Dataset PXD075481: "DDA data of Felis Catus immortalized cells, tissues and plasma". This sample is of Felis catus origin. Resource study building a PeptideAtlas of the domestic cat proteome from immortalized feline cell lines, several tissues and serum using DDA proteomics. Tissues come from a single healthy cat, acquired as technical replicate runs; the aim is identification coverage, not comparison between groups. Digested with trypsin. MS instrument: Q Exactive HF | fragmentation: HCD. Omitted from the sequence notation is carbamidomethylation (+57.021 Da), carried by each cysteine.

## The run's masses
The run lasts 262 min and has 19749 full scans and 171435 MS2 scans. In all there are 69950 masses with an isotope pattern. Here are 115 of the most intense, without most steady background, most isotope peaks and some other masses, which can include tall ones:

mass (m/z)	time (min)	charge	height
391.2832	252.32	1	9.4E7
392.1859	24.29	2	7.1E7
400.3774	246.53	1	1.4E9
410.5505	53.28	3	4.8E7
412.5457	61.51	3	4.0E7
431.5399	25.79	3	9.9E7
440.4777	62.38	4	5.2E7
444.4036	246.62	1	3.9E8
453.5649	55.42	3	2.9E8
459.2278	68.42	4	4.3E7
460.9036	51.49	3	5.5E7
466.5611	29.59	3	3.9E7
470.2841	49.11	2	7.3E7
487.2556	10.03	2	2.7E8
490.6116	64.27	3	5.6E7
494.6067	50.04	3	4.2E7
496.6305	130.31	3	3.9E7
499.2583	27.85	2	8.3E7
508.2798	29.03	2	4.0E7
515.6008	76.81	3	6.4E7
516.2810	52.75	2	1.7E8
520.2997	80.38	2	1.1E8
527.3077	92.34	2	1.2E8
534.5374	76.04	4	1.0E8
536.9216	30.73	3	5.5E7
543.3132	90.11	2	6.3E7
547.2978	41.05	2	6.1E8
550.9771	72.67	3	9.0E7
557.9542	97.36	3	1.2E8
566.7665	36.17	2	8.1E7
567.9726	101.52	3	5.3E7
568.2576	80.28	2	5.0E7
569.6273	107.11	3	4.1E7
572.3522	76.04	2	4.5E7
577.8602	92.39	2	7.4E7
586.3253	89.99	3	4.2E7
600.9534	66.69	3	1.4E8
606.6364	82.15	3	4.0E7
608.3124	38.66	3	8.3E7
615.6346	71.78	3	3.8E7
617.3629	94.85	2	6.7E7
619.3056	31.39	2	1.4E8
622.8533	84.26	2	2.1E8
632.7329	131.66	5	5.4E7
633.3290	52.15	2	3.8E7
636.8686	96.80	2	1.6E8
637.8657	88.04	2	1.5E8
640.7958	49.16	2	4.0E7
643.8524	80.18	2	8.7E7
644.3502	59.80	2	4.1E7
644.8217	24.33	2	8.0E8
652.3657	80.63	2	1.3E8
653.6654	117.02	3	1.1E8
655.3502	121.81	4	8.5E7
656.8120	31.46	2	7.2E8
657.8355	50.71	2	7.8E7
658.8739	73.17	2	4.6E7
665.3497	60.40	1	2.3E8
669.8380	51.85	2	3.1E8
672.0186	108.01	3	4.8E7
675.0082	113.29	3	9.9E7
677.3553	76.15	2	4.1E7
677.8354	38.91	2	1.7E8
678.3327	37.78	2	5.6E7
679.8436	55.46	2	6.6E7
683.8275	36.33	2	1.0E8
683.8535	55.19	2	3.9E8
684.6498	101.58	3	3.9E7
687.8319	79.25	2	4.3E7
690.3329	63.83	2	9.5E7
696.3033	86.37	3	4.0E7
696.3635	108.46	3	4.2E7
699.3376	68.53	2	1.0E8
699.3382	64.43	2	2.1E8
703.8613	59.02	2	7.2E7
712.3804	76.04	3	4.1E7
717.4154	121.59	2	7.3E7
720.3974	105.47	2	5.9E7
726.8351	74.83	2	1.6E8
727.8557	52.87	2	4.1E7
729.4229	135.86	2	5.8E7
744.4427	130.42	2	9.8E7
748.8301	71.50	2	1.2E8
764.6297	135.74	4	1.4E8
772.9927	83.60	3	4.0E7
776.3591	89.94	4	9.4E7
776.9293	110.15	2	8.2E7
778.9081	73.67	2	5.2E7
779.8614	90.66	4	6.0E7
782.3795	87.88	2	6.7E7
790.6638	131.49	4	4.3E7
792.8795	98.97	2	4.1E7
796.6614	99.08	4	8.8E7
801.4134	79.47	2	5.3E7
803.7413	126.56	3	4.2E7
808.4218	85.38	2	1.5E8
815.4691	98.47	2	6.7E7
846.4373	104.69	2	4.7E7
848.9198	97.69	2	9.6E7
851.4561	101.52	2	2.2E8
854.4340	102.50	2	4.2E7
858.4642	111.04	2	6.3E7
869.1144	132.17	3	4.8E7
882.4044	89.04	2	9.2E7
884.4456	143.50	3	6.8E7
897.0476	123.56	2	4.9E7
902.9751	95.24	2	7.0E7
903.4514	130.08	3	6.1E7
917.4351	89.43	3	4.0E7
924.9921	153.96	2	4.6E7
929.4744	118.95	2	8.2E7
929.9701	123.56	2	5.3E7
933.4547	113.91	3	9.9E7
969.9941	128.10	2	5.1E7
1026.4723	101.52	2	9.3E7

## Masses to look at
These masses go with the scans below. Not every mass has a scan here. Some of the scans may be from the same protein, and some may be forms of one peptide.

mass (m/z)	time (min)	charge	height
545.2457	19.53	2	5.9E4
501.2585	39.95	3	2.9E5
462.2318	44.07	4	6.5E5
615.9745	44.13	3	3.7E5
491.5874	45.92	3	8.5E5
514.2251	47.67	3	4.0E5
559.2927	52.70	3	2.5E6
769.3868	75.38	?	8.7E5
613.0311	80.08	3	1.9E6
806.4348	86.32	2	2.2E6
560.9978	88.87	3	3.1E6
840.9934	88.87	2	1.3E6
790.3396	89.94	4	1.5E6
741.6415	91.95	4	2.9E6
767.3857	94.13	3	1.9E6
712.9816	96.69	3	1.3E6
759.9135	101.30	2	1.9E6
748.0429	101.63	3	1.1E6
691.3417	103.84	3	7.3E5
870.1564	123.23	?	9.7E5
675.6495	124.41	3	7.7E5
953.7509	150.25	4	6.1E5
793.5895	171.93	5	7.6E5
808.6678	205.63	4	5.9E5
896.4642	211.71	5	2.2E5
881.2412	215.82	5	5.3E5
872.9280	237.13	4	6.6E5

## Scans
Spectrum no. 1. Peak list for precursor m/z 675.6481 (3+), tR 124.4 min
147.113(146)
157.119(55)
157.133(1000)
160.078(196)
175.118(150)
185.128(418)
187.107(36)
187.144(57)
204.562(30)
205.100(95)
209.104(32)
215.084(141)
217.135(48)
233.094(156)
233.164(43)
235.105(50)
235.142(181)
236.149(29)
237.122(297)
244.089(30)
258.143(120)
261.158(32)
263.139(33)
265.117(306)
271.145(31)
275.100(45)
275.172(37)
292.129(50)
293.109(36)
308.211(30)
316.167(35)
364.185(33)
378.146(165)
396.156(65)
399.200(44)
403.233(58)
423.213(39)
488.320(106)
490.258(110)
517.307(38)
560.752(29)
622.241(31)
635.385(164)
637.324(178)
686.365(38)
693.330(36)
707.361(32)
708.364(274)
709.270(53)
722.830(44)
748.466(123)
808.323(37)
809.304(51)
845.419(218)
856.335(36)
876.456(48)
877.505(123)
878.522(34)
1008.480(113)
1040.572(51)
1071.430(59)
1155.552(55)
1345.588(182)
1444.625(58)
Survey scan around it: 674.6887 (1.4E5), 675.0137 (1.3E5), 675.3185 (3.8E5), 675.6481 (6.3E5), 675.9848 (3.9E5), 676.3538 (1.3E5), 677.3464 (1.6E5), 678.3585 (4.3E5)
Proposed sequence: YQCTDGQMYEIFSIIR selected as M+1 (0.90)
Source protein: Dihydropyrimidinase like 4 (DPYSL4, A0ABI7X607)
Ion assignments: 175.118 y1, 236.149 y4-NH3^2+, 275.100 b2-NH3, 292.129 b2, 488.320 y4, 635.385 y5, 748.466 y6, 877.505 y7, 1040.572 y8

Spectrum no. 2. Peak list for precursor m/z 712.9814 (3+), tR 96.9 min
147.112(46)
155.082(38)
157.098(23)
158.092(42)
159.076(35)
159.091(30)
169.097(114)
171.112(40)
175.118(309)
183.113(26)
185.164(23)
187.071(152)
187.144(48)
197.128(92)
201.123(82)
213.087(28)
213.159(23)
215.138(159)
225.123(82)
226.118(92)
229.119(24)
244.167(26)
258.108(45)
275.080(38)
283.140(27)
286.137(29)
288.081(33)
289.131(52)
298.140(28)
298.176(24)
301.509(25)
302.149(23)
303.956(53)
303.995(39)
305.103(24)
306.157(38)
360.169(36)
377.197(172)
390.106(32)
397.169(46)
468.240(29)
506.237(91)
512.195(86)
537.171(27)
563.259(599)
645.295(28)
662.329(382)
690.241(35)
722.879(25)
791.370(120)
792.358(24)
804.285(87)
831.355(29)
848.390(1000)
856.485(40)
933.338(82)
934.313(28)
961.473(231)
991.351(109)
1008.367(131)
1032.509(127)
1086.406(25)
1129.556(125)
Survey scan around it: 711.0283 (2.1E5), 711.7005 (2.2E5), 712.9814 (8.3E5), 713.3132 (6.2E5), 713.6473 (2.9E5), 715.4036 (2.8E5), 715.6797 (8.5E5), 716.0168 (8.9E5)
Proposed sequence: ELGDDCNFGPALGEVGEAMR (0.99)
Source protein: SH3 domain containing GRB2 like 2, endophilin A1 (SH3GL2, A0ABI7Y6W3)
Ion assignments: 155.082 internal-GP, 157.098 internal-VG, 158.092 y1-NH3, 159.076 internal-GE-CO, 169.097 internal-PA, 171.112 internal-LG, 175.118 y1, 187.071 internal-GE, 201.123 internal-EV-CO, 215.138 a2, 225.123 b2-H2O, 226.118 internal-GPA, 229.119 internal-EV, 258.108 internal-GEA, 275.080 internal-CN, 286.137 internal-LGD, 288.081 internal-GDD, 289.131 y2-NH3, 302.149 internal-FGP, 306.157 y2, 360.169 y3-NH3, 377.197 y3, 390.106 internal-DCN, 397.169 b4-H2O, 468.240 internal-PALGE, 506.237 y4, 512.195 b5-H2O, 537.171 internal-DCNF, 563.259 y5, 645.295 y6-NH3, 662.329 y6, 690.241 b6, 791.370 y7, 804.285 b7, 831.355 y8-NH3, 848.390 y8, 933.338 b8-H2O, 934.313 b8-NH3, 961.473 y9, 991.351 b9-NH3, 1008.367 b9, 1032.509 y10, 1129.556 y11

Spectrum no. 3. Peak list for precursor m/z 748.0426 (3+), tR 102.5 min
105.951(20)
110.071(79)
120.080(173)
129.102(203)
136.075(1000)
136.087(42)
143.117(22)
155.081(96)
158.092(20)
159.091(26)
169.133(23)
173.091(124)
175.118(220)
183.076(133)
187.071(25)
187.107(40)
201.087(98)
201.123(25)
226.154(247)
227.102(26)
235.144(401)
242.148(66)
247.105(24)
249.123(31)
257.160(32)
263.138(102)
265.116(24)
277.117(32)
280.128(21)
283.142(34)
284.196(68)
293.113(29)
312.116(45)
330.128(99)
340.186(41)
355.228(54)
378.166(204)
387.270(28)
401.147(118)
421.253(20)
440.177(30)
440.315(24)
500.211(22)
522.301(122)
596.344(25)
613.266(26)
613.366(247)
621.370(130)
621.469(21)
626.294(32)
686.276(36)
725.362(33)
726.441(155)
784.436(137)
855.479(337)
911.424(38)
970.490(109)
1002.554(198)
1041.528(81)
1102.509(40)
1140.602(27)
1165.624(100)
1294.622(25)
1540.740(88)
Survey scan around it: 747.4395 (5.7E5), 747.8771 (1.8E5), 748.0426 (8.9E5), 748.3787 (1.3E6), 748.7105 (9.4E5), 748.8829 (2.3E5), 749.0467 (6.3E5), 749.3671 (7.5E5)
Proposed sequence: YVDVPKPGMDVADAYVTFVR (0.99)
Source protein: Calcium dependent secretion activator (CADPS, A0ABI7XQ34)
Ion assignments: 120.080 imm. F, 136.075 imm. Y, 155.081 internal-PG, 158.092 y1-NH3, 175.118 y1, 187.071 internal-AD, 201.123 internal-VT, 226.154 internal-PK, 235.144 a2, 249.123 internal-TF, 257.160 y2-NH3, 263.138 b2, 378.166 b3, 401.147 internal-PGMD, 421.253 y3, 522.301 y4, 621.370 y5, 626.294 internal-PKPGMD, 784.436 y6, 855.479 y7, 911.424 b17^2+, 970.490 y8, 1041.528 y9, 1102.509 b10, 1140.602 y10, 1540.740 y14
Probable second peptide in the scan: EAEYFELPELVR, charge 2, m/z 747.88; its peaks: 201.087 b2, 330.128 b3, 387.270 y3, 613.366 y5, 1002.554 y8, 1165.624 y9

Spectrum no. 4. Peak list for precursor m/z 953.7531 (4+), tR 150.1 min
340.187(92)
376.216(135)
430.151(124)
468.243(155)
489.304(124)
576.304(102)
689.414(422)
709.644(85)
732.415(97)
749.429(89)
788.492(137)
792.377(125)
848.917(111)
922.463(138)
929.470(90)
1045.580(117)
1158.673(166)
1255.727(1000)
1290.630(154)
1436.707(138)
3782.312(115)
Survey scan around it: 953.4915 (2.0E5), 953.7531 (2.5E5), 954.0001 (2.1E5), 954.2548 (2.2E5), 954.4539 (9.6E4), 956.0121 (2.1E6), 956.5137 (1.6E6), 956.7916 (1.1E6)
Proposed sequence: DSEDVHSLKNPTLFIFAENDAVIPLEQVSLLTQK selected as M+1 (0.80); else DSEDVHSLKNPTLFIFAEN(deam)DAVIPLEQVSLLTQK (0.10)
Source protein: Carboxymethylenebutenolidase homolog (CMBL, A0ABI7ZC23)
Ion assignments (first sequence): 340.187 internal-PLE, 376.216 y3, 468.243 internal-PLEQ, 489.304 y4, 689.414 y6, 788.492 y7, 792.377 b14^2+, 848.917 b15^2+, 922.463 b16^2+, 1045.580 y9, 1158.673 y10, 1255.727 y11, 1436.707 b13

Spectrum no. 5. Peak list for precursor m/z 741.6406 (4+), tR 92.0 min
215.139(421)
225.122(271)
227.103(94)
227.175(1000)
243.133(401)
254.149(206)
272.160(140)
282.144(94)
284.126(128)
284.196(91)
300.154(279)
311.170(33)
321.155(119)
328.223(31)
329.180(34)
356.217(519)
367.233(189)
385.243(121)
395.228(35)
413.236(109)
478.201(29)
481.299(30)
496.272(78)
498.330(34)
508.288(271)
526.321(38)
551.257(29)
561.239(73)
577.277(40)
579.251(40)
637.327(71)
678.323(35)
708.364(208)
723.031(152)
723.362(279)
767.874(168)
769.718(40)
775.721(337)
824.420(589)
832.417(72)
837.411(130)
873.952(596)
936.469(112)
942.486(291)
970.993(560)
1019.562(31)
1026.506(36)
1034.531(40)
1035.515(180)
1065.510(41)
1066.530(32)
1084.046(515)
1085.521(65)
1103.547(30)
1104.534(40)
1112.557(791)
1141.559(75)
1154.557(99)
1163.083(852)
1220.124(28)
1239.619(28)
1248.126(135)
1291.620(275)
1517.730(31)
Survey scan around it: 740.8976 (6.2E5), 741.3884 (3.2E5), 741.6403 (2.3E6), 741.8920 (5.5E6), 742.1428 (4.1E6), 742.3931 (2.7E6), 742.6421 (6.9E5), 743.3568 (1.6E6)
Proposed sequence: LLELGITGPEGHVLSRPEEVEAEAVYR (0.99)
Source protein: Dihydropyrimidinase like 4 (DPYSL4, A0ABI7X607)
Ion assignments: 215.139 internal-IT, 225.122 internal-LE-H2O, 227.103 internal-PE, 227.175 b2, 243.133 internal-LE, 254.149 internal-GIT-H2O, 272.160 internal-GIT, 282.144 internal-ELG-H2O, 284.126 internal-GPE, 284.196 internal-LGI, 300.154 internal-ELG, 321.155 y2-NH3, 328.223 a3, 329.180 internal-GITG, 356.217 b3, 385.243 internal-LGIT, 413.236 internal-LELG, 498.330 a5, 508.288 y4, 526.321 b5, 637.327 y5, 708.364 y6, 723.031 y19^3+, 723.362 y19^3+ isotope, 767.874 y13^2+, 775.721 y21^3+, 824.420 y14^2+, 832.417 y23^3+, 837.411 y7, 873.952 y15^2+, 936.469 y8, 942.486 y16^2+, 970.993 y17^2+, 1026.506 y18-H2O^2+, 1035.515 y18^2+, 1065.510 y9, 1084.046 y19^2+, 1103.547 y20-H2O^2+, 1112.557 y20^2+, 1154.557 y21-NH3^2+, 1163.083 y21^2+, 1220.124 b23-NH3^2+, 1239.619 y23-NH3^2+, 1248.126 y23^2+, 1291.620 y11, 1517.730 y13-NH3

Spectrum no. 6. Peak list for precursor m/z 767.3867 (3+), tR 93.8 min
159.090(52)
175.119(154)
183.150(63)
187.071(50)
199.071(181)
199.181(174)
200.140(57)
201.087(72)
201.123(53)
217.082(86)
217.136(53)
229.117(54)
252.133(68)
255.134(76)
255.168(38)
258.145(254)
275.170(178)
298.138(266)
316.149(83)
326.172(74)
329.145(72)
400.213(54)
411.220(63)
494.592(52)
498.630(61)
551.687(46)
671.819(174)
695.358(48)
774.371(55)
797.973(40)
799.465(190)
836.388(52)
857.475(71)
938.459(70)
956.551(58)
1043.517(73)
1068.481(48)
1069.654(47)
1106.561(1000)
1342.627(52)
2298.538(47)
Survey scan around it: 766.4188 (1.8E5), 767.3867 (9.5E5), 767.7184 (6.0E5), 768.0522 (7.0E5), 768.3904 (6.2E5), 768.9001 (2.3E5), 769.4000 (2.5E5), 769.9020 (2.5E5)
Proposed sequence: no confident match

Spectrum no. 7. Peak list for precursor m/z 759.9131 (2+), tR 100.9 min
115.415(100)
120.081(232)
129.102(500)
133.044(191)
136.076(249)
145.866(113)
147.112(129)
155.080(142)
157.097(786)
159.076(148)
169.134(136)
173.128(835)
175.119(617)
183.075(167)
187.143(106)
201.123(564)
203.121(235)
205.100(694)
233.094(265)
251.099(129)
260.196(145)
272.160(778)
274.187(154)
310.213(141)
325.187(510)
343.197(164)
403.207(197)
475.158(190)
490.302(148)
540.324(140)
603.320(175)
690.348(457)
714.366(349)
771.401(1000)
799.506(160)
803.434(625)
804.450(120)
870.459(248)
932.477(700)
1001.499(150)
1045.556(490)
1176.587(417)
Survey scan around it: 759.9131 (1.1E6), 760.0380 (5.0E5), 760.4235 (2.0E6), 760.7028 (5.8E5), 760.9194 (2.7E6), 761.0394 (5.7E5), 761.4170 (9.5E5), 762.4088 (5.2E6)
Proposed sequence: SIAAMLELSSIGGGGR (0.90)
Source protein: CASK interacting protein 1 (CASKIN1, A0ABI7WDZ1)
Ion assignments: 173.128 a2, 175.119 y1, 201.123 b2, 272.160 b3, 325.187 b4-H2O, 343.197 b4, 403.207 y5, 603.320 y7, 690.348 y8, 803.434 y9, 932.477 y10, 1045.556 y11

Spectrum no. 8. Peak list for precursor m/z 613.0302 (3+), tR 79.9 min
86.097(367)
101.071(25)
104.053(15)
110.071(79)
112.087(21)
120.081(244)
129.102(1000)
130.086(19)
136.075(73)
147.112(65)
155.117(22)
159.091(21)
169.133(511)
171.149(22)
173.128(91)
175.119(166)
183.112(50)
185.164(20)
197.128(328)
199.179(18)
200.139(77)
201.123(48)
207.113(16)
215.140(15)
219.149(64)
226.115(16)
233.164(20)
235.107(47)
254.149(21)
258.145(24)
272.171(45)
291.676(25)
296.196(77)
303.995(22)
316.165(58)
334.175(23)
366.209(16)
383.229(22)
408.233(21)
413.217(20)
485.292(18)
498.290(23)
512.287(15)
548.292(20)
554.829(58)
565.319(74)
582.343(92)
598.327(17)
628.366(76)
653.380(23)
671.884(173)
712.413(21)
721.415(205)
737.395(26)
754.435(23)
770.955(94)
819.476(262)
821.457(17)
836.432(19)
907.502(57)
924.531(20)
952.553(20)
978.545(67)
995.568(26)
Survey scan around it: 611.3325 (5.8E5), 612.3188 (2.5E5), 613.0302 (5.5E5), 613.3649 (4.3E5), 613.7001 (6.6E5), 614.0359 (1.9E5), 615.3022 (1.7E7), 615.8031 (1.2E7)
Proposed sequence: AKPVVSFIAGLTAPPGRR (0.99)
Source protein: Succinate--CoA ligase [ADP/GDP-forming] subunit alpha, mitochondrial (SUCLG1, A0ABI7VYT2)
Ion assignments: 86.097 imm. L/I, 112.087 imm. R-NH3, 120.081 imm. F, 169.133 internal-PV-CO, 175.119 y1, 183.112 b2-NH3, 197.128 internal-PV, 200.139 b2, 207.113 internal-SF-CO, 215.140 internal-LT, 235.107 internal-SF, 291.676 y5^2+, 296.196 internal-PVV, 316.165 internal-VSF-H2O, 334.175 internal-VSF, 383.229 internal-PVVS, 408.233 internal-PPGR, 485.292 y4, 498.290 y10^2+, 554.829 y11^2+, 565.319 y5-NH3, 582.343 y5, 628.366 b13^2+, 653.380 y6, 671.884 y13^2+, 712.413 b7-NH3, 721.415 y14^2+, 737.395 y7-NH3, 754.435 y7, 770.955 y15^2+, 819.476 y16^2+, 907.502 y9-NH3, 924.531 y9, 952.553 b10-H2O, 978.545 y10-NH3, 995.568 y10

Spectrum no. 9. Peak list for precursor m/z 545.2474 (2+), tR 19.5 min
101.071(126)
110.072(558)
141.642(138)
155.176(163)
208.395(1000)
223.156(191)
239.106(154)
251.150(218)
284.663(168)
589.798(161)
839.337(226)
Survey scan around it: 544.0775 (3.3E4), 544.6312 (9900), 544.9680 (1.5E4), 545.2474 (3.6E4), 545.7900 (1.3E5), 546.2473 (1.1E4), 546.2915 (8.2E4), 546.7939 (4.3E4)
Proposed sequence: HLGSEEMMR (0.60); else other (0.40)
Source protein: Transcription elongation factor A like 5 (TCEAL5, A0ABI7XBD2), if the peptide is right
Ion assignments: 110.072 imm. H, 223.156 a2, 251.150 b2, 839.337 y7

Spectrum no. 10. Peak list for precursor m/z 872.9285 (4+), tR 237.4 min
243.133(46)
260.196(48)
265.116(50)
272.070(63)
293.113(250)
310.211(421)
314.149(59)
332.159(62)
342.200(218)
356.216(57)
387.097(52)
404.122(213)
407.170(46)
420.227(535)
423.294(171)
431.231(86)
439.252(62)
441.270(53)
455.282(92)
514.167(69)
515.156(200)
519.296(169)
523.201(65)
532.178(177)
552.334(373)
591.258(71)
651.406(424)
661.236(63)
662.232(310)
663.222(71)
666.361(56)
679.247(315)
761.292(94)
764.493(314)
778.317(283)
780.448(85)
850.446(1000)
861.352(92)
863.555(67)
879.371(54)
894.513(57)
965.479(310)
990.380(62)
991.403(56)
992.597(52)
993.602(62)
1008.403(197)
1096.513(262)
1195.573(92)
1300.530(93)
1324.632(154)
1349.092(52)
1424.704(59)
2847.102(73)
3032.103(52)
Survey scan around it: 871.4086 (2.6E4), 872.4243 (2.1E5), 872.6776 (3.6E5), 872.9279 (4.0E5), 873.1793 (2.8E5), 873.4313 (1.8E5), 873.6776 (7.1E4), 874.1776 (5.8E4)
Proposed sequence: QCDQFVTEYEPVLIEVLVEVMDPSFVCLK selected as M+2 (0.99)
Source protein: Prosaposin (PSAP, A0ABI7YHN0)
Ion assignments: 243.133 internal-IE, 260.196 y2, 265.116 internal-EY-CO, 272.070 b2-NH3, 293.113 internal-EY, 310.211 internal-PVL, 314.149 internal-PSF-H2O, 332.159 internal-PSF, 342.200 internal-IEV, 356.216 internal-LIE, 387.097 b3-NH3, 404.122 b3, 407.170 internal-FVC, 420.227 y3, 423.294 internal-PVLI, 431.231 internal-PSFV, 439.252 internal-EPVL, 441.270 internal-EVLV, 455.282 internal-VLIE, 514.167 b4-H2O, 515.156 b4-NH3, 519.296 y4, 523.201 internal-TEYE, 532.178 b4, 552.334 internal-PVLIE, 591.258 internal-PSFVC, 651.406 internal-PVLIEV, 661.236 b5-H2O, 662.232 b5-NH3, 666.361 y5, 679.247 b5, 761.292 b6-NH3, 778.317 b6, 850.446 y7, 861.352 b7-H2O, 879.371 b7, 965.479 y8, 990.380 b8-H2O, 1008.403 b8, 1096.513 y9, 1195.573 y10, 1300.530 b10, 1324.632 y11

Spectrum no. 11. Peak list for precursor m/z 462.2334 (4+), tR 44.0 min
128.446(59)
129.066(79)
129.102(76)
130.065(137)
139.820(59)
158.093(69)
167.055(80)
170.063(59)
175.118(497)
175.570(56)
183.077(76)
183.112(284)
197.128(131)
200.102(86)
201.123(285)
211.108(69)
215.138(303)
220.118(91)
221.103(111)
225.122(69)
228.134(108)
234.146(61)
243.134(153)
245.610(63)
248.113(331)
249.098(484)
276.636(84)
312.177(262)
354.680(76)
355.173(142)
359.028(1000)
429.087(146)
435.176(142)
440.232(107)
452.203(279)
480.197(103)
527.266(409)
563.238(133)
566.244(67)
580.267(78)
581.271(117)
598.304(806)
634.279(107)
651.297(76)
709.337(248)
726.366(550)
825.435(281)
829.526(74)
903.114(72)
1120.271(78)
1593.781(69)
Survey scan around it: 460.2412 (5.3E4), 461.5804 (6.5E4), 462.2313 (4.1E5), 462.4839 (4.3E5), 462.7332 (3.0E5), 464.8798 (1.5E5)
Proposed sequence: QHWQAQLEVQASQHR (0.99)
Source protein: CAP-Gly domain containing linker protein 2 (CLIP2, A0ABI8A3S8)
Ion assignments: 158.093 y1-NH3, 175.118 y1, 200.102 internal-QA, 215.138 internal-LE-CO, 225.122 internal-LE-H2O, 228.134 internal-VQ, 243.134 internal-LE, 248.113 b2-H2O, 249.098 b2-NH3, 312.177 y2, 354.680 y6-H2O^2+, 355.173 y6-NH3^2+, 435.176 b3-NH3, 440.232 y3, 452.203 b3, 527.266 y4, 563.238 b4-NH3, 580.267 b4, 581.271 y5-NH3, 598.304 y5, 634.279 b5-NH3, 651.297 b5, 709.337 y6-NH3, 726.366 y6, 825.435 y7

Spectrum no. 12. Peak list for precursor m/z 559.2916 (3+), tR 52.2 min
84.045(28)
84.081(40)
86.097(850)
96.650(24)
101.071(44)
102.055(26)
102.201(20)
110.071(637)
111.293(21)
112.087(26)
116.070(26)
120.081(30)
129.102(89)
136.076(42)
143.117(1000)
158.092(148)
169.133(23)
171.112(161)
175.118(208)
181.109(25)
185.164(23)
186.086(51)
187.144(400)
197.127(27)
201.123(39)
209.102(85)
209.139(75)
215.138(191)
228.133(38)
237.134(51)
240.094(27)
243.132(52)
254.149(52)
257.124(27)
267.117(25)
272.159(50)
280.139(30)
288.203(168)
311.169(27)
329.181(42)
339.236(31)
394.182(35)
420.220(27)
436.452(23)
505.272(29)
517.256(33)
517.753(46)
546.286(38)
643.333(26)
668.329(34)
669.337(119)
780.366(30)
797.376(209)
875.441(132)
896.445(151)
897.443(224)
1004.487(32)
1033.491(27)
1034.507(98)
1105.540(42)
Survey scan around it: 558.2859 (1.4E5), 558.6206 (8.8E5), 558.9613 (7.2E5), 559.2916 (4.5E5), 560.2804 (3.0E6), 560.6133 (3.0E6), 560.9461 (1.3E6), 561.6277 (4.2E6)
Proposed sequence: ESSLLLFQDPEELR (0.90)
Source protein: C-type lectin domain-containing protein (KLRB1, A0ABI7Y514)
Ion assignments: 84.045 imm. E-H2O, 86.097 imm. L/I, 101.071 imm. Q, 102.055 a1, 112.087 imm. R-NH3, 120.081 imm. F, 158.092 y1-NH3, 175.118 y1, 288.203 y2, 546.286 y4, 643.333 y5, 1033.491 y8
Probable second peptide in the scan: GITINAAHVEYSTAAR, charge 3, m/z 558.62; its peaks: 171.112 b2, 272.159 b3, 505.272 y5, 797.376 y7, 896.445 y8

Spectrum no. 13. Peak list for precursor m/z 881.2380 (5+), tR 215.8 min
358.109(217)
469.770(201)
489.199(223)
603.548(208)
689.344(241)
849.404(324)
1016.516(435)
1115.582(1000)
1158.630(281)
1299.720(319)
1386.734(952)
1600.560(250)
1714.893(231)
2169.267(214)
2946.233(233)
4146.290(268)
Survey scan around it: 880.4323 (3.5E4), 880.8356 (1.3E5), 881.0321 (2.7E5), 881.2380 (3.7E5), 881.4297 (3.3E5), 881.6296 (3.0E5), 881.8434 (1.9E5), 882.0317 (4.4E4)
Proposed sequence: FDESKEIAESSMFNLLEMDIEQVSQLSALVQAQLEYHK selected as M+2 (0.50); else FDESKEIAESSMFN(deam)LLEMDIEQVSQLSALVQAQLEYHK selected as M+1 (0.05); else other (0.45)
Source protein: SH3 domain containing GRB2 like 2, endophilin A1 (SH3GL2, A0ABI7Y6W3), if the peptide is right
Ion assignments (first sequence): 489.199 internal-LEMD, 849.404 b7, 1016.516 y8, 1115.582 y9, 1299.720 y11, 1386.734 y12, 1714.893 y15

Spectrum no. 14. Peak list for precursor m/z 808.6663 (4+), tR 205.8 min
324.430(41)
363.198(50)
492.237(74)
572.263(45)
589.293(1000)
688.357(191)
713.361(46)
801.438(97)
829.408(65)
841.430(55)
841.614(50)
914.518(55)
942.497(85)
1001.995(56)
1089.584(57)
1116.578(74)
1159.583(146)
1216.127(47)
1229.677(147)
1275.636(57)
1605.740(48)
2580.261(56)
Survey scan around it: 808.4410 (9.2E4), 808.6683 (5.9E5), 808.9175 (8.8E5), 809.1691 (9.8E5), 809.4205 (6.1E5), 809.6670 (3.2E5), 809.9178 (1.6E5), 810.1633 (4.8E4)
Proposed sequence: IPDRPYSLFEGMAGAIHFLSDILVPETSR (0.90)
Source protein: LanC like 2 (LANCL2, A0ABI7XKE2)
Ion assignments: 363.198 y3, 492.237 y4, 572.263 y5-NH3, 589.293 y5, 688.357 y6, 801.438 y7, 829.408 b7, 914.518 y8, 942.497 b8, 1001.995 b18^2+, 1089.584 b9, 1116.578 y10, 1159.583 b21^2+, 1216.127 b22^2+, 1229.677 y11, 1275.636 b11

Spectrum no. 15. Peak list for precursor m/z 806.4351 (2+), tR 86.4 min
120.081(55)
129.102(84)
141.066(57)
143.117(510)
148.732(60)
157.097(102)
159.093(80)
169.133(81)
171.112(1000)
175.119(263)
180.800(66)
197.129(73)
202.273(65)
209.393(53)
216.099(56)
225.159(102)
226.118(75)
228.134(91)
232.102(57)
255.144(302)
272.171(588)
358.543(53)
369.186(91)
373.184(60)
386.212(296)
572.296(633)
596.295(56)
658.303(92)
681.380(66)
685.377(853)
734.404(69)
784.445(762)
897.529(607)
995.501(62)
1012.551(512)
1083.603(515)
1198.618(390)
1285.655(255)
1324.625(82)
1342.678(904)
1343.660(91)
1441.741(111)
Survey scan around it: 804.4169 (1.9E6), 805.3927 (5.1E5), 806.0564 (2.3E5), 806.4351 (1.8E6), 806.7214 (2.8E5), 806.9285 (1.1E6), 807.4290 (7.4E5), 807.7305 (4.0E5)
Proposed sequence: VAVGSDADLVIWNPR (0.99)
Source protein: Dihydropyrimidinase like 4 (DPYSL4, A0ABI7X607)
Ion assignments: 129.102 internal-VG-CO, 143.117 a2, 157.097 internal-VG, 159.093 imm. W, 171.112 b2, 175.119 y1, 228.134 internal-AVG, 255.144 y2-NH3, 272.171 y2, 369.186 y3-NH3, 386.212 y3, 572.296 y4, 685.377 y5, 784.445 y6, 897.529 y7, 1012.551 y8, 1198.618 y10, 1285.655 y11, 1342.678 y12, 1441.741 y13

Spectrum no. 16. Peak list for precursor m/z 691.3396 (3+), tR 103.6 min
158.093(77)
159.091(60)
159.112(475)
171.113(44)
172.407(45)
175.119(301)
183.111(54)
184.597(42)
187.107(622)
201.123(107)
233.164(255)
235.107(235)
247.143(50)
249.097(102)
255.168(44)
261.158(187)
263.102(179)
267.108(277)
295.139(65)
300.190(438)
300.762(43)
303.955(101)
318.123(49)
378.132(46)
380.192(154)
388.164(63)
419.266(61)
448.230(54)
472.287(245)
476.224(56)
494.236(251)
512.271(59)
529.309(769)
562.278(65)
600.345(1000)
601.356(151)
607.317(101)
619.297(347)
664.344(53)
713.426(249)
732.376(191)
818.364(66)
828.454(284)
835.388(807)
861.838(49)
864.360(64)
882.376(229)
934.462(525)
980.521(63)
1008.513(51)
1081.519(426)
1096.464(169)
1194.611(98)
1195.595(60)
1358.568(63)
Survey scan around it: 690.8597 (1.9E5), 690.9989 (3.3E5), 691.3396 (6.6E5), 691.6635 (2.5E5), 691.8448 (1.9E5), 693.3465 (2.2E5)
Proposed sequence: unassigned

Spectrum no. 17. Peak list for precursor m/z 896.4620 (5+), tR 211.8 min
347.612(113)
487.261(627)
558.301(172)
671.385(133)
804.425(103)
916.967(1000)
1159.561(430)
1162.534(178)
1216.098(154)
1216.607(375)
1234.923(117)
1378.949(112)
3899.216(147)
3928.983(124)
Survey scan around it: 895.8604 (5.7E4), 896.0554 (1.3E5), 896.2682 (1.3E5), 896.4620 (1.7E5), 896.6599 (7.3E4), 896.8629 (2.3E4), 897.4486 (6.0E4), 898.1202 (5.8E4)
Proposed sequence: IPDRPYSLFEGMAGAIHFLSDILVPETSRFPAFELAPSQR selected as M+3 (0.60); else other (0.40)
Source protein: LanC like 2 (LANCL2, A0ABI7XKE2), if the peptide is right
Ion assignments: 487.261 y4, 558.301 y5, 671.385 y6, 916.967 y16^2+, 1159.561 b21^2+, 1216.098 b22^2+, 1216.607 b22^2+ isotope

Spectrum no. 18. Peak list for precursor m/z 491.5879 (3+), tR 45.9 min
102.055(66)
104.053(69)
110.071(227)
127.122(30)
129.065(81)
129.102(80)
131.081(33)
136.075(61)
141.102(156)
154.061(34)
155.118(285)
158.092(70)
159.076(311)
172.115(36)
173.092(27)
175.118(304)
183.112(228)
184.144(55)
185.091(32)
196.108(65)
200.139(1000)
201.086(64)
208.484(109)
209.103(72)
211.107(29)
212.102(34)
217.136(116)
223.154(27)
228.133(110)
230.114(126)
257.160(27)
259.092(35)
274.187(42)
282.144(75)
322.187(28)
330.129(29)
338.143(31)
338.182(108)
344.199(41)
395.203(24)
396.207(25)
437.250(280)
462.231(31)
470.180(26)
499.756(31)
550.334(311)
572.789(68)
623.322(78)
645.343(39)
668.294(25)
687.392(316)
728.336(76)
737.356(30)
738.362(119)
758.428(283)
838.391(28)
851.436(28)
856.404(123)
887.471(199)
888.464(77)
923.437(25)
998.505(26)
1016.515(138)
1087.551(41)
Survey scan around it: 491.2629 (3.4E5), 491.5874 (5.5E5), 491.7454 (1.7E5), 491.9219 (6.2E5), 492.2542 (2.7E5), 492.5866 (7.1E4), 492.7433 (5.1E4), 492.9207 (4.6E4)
Proposed sequence: NITGAEEAHIYVR (0.99)
Source protein: Opalin (OPALIN, A0ABI7WWG1)
Ion assignments: 102.055 imm. E, 110.071 imm. H, 129.065 internal-GA, 131.081 internal-TG-CO, 136.075 imm. Y, 158.092 y1-NH3, 159.076 internal-TG, 173.092 internal-AE-CO, 175.118 y1, 200.139 a2, 201.086 internal-AE, 209.103 internal-AH, 211.107 b2-NH3, 212.102 internal-TGA-H2O, 228.133 b2, 230.114 internal-TGA, 257.160 y2-NH3, 259.092 internal-EE, 274.187 y2, 322.187 internal-AHI, 330.129 internal-AEE, 338.143 internal-EAH, 344.199 y5^2+, 437.250 y3, 499.756 y8-H2O^2+, 550.334 y4, 572.789 y10^2+, 687.392 y5, 758.428 y6, 887.471 y7, 998.505 y8-H2O, 1016.515 y8, 1087.551 y9

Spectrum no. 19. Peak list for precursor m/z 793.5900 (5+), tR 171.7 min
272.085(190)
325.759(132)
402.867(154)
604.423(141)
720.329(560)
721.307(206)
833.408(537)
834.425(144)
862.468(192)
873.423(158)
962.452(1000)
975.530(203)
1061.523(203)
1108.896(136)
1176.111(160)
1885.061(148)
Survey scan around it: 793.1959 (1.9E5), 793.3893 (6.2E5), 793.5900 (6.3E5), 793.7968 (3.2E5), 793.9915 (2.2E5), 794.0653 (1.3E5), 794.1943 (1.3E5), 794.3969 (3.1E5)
Proposed sequence: DGRDYIIEVMDSSMPLIGEHVEEDKQLMADLVVSK selected as M+2 (0.35); else DGRDYIIEVMDSSMPLIGEHVEEDKQ(deam)LMADLVVSK selected as M+1 (0.25); else other (0.40)
Source protein: Synapsin III (SYN3, A0ABI7ZEI3), if the peptide is right
Ion assignments (first sequence): 720.329 b6, 833.408 b7, 862.468 y8, 962.452 b8, 1061.523 b9

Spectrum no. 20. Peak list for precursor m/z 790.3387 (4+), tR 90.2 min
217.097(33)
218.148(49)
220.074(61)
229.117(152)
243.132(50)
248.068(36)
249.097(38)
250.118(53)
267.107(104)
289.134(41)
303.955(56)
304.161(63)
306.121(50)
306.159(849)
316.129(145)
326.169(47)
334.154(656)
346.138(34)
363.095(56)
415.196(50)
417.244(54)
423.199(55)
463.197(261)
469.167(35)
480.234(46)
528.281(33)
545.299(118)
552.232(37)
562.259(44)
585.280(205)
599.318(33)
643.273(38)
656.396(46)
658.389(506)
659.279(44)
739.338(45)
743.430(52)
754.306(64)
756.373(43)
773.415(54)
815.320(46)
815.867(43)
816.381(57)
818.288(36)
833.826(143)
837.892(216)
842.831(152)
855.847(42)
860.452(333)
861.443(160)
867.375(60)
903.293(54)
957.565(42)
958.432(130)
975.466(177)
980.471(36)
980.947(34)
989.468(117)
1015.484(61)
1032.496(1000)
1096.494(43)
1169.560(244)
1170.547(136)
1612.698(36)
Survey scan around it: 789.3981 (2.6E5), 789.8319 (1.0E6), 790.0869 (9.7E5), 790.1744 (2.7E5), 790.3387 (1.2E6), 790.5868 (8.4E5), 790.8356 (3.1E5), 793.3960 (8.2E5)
Proposed sequence: unknown

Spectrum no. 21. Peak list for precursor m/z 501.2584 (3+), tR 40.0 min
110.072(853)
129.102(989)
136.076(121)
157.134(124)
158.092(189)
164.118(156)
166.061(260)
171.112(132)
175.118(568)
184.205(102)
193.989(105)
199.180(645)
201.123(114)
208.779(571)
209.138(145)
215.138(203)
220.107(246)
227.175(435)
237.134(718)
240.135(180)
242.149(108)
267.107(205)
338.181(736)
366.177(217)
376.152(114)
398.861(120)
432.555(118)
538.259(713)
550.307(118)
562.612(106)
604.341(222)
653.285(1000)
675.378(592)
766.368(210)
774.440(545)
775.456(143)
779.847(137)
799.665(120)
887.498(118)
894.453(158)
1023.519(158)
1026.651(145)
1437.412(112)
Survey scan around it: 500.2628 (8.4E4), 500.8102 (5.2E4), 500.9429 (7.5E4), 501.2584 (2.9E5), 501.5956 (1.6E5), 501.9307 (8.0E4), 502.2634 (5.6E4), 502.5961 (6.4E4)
Proposed sequence: VHELEKLDAEYR (0.99)
Source protein: CAP-Gly domain containing linker protein 2 (CLIP2, A0ABI8A3S8)
Ion assignments: 110.072 imm. H, 136.076 imm. Y, 158.092 y1-NH3, 175.118 y1, 209.138 a2, 237.134 b2, 240.135 b4^2+, 267.107 internal-HE, 338.181 y2, 366.177 b3, 538.259 y4, 653.285 y5, 766.368 y6, 894.453 y7, 1023.519 y8

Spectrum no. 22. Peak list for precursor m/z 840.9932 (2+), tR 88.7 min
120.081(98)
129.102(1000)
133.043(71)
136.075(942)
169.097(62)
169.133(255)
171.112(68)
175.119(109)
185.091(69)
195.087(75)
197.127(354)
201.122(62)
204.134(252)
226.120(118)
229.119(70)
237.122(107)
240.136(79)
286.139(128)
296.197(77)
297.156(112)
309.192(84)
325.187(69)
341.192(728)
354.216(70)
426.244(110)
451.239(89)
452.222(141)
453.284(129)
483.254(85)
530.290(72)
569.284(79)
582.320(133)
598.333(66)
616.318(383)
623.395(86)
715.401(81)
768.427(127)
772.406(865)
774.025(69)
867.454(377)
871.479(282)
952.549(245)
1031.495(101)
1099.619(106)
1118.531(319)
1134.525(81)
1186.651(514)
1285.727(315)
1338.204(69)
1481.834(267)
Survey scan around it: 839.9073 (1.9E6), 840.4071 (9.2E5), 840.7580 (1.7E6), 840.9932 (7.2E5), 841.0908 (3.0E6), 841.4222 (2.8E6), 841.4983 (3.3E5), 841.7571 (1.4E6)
Against scan 8, the neutral mass is about 156.10 Da lighter. Recurring here: that scan's y1. Shifted by that mass: that scan's y5 to 426.244 (y4 here), y7 to 598.333 (y6 here), y9 to 768.427 (y8 here).
Proposed sequence: AKPVVSFIAGLTAPPGR (0.98)
Source protein: Succinate--CoA ligase [ADP/GDP-forming] subunit alpha, mitochondrial (SUCLG1, A0ABI7VYT2)
Ion assignments: 120.081 imm. F, 175.119 y1, 426.244 y4, 598.333 y6, 768.427 y8, 952.549 y10, 1099.619 y11, 1186.651 y12, 1285.727 y13, 1481.834 y15

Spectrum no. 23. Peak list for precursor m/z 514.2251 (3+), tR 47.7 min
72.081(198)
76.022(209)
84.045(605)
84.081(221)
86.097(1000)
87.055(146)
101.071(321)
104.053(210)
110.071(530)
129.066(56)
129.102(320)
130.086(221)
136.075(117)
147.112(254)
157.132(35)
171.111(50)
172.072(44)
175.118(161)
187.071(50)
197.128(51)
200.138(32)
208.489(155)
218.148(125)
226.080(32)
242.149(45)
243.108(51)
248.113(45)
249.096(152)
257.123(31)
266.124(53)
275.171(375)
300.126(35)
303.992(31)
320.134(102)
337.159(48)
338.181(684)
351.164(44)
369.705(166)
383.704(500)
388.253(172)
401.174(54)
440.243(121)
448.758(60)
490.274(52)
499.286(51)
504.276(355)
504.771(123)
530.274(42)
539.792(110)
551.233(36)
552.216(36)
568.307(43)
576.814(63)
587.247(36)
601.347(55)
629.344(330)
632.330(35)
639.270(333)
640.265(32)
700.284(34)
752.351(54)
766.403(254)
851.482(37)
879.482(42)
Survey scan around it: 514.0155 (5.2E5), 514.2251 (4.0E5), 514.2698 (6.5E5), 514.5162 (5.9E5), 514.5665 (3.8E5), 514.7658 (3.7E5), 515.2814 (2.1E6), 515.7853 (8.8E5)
Proposed sequence: QHAYSMALGEDYR (0.90)
Source protein: Synapsin III (SYN3, A0ABI7ZEI3)
Ion assignments: 84.045 imm. E-H2O, 86.097 imm. L/I, 101.071 a1, 104.053 imm. M, 110.071 imm. H, 136.075 imm. Y, 175.118 y1, 242.149 internal-ALG, 248.113 b2-H2O, 249.096 b2-NH3, 266.124 b2, 320.134 y5^2+, 337.159 b3, 338.181 y2, 587.247 b5, 639.270 y5, 700.284 b6-H2O, 752.351 y6

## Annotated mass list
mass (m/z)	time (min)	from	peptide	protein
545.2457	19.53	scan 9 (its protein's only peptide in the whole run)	HLGSEEMMR (uncertain)	TCEAL5, if the peptide is right (rests on one peptide)
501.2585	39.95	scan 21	VHELEKLDAEYR	CLIP2
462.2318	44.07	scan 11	QHWQAQLEVQASQHR	CLIP2
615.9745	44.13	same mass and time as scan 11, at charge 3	QHWQAQLEVQASQHR	CLIP2
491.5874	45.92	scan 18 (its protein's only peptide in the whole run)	NITGAEEAHIYVR	OPALIN (rests on one peptide)
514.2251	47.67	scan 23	QHAYSMALGEDYR	SYN3
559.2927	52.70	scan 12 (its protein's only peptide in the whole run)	ESSLLLFQDPEELR	KLRB1 (rests on one peptide)
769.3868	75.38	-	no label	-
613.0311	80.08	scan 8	AKPVVSFIAGLTAPPGRR	SUCLG1
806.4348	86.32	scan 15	VAVGSDADLVIWNPR	DPYSL4
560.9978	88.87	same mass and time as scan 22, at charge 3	AKPVVSFIAGLTAPPGR	SUCLG1
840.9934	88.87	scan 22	AKPVVSFIAGLTAPPGR	SUCLG1
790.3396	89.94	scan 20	no label	-
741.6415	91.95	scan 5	LLELGITGPEGHVLSRPEEVEAEAVYR	DPYSL4
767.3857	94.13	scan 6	no label	-
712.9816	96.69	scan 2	ELGDDCNFGPALGEVGEAMR	SH3GL2
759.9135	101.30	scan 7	SIAAMLELSSIGGGGR	CASKIN1
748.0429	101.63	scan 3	YVDVPKPGMDVADAYVTFVR	CADPS
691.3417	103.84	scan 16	no label	-
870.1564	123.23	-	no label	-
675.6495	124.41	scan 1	YQCTDGQMYEIFSIIR selected as M+1	DPYSL4
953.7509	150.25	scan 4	DSEDVHSLKNPTLFIFAENDAVIPLEQVSLLTQK selected as M+1 (uncertain)	CMBL
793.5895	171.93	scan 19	DGRDYIIEVMDSSMPLIGEHVEEDKQLMADLVVSK selected as M+2 (only a guess)	SYN3, if the peptide is right
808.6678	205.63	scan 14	IPDRPYSLFEGMAGAIHFLSDILVPETSR	LANCL2
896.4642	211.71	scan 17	IPDRPYSLFEGMAGAIHFLSDILVPETSRFPAFELAPSQR selected as M+3 (uncertain)	LANCL2, if the peptide is right
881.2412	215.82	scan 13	FDESKEIAESSMFNLLEMDIEQVSQLSALVQAQLEYHK selected as M+2 (uncertain)	SH3GL2, if the peptide is right
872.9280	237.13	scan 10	QCDQFVTEYEPVLIEVLVEVMDPSFVCLK selected as M+2	PSAP

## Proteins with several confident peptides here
- Scans 1, 5 and 15: 3 peptides of Dihydropyrimidinase like 4 (DPYSL4, A0ABI7X607). These scans cover residues 261-276, 299-325 and 488-502 of its 659 residues.
- Scans 8 and 22: 2 peptides of Succinate--CoA ligase [ADP/GDP-forming] subunit alpha, mitochondrial (SUCLG1, A0ABI7VYT2). These scans cover residues 304-321 of its 371 residues.
- Scans 11 and 21: 2 peptides of CAP-Gly domain containing linker protein 2 (CLIP2, A0ABI8A3S8). These scans cover residues 985-999 and 1016-1027 of its 1329 residues.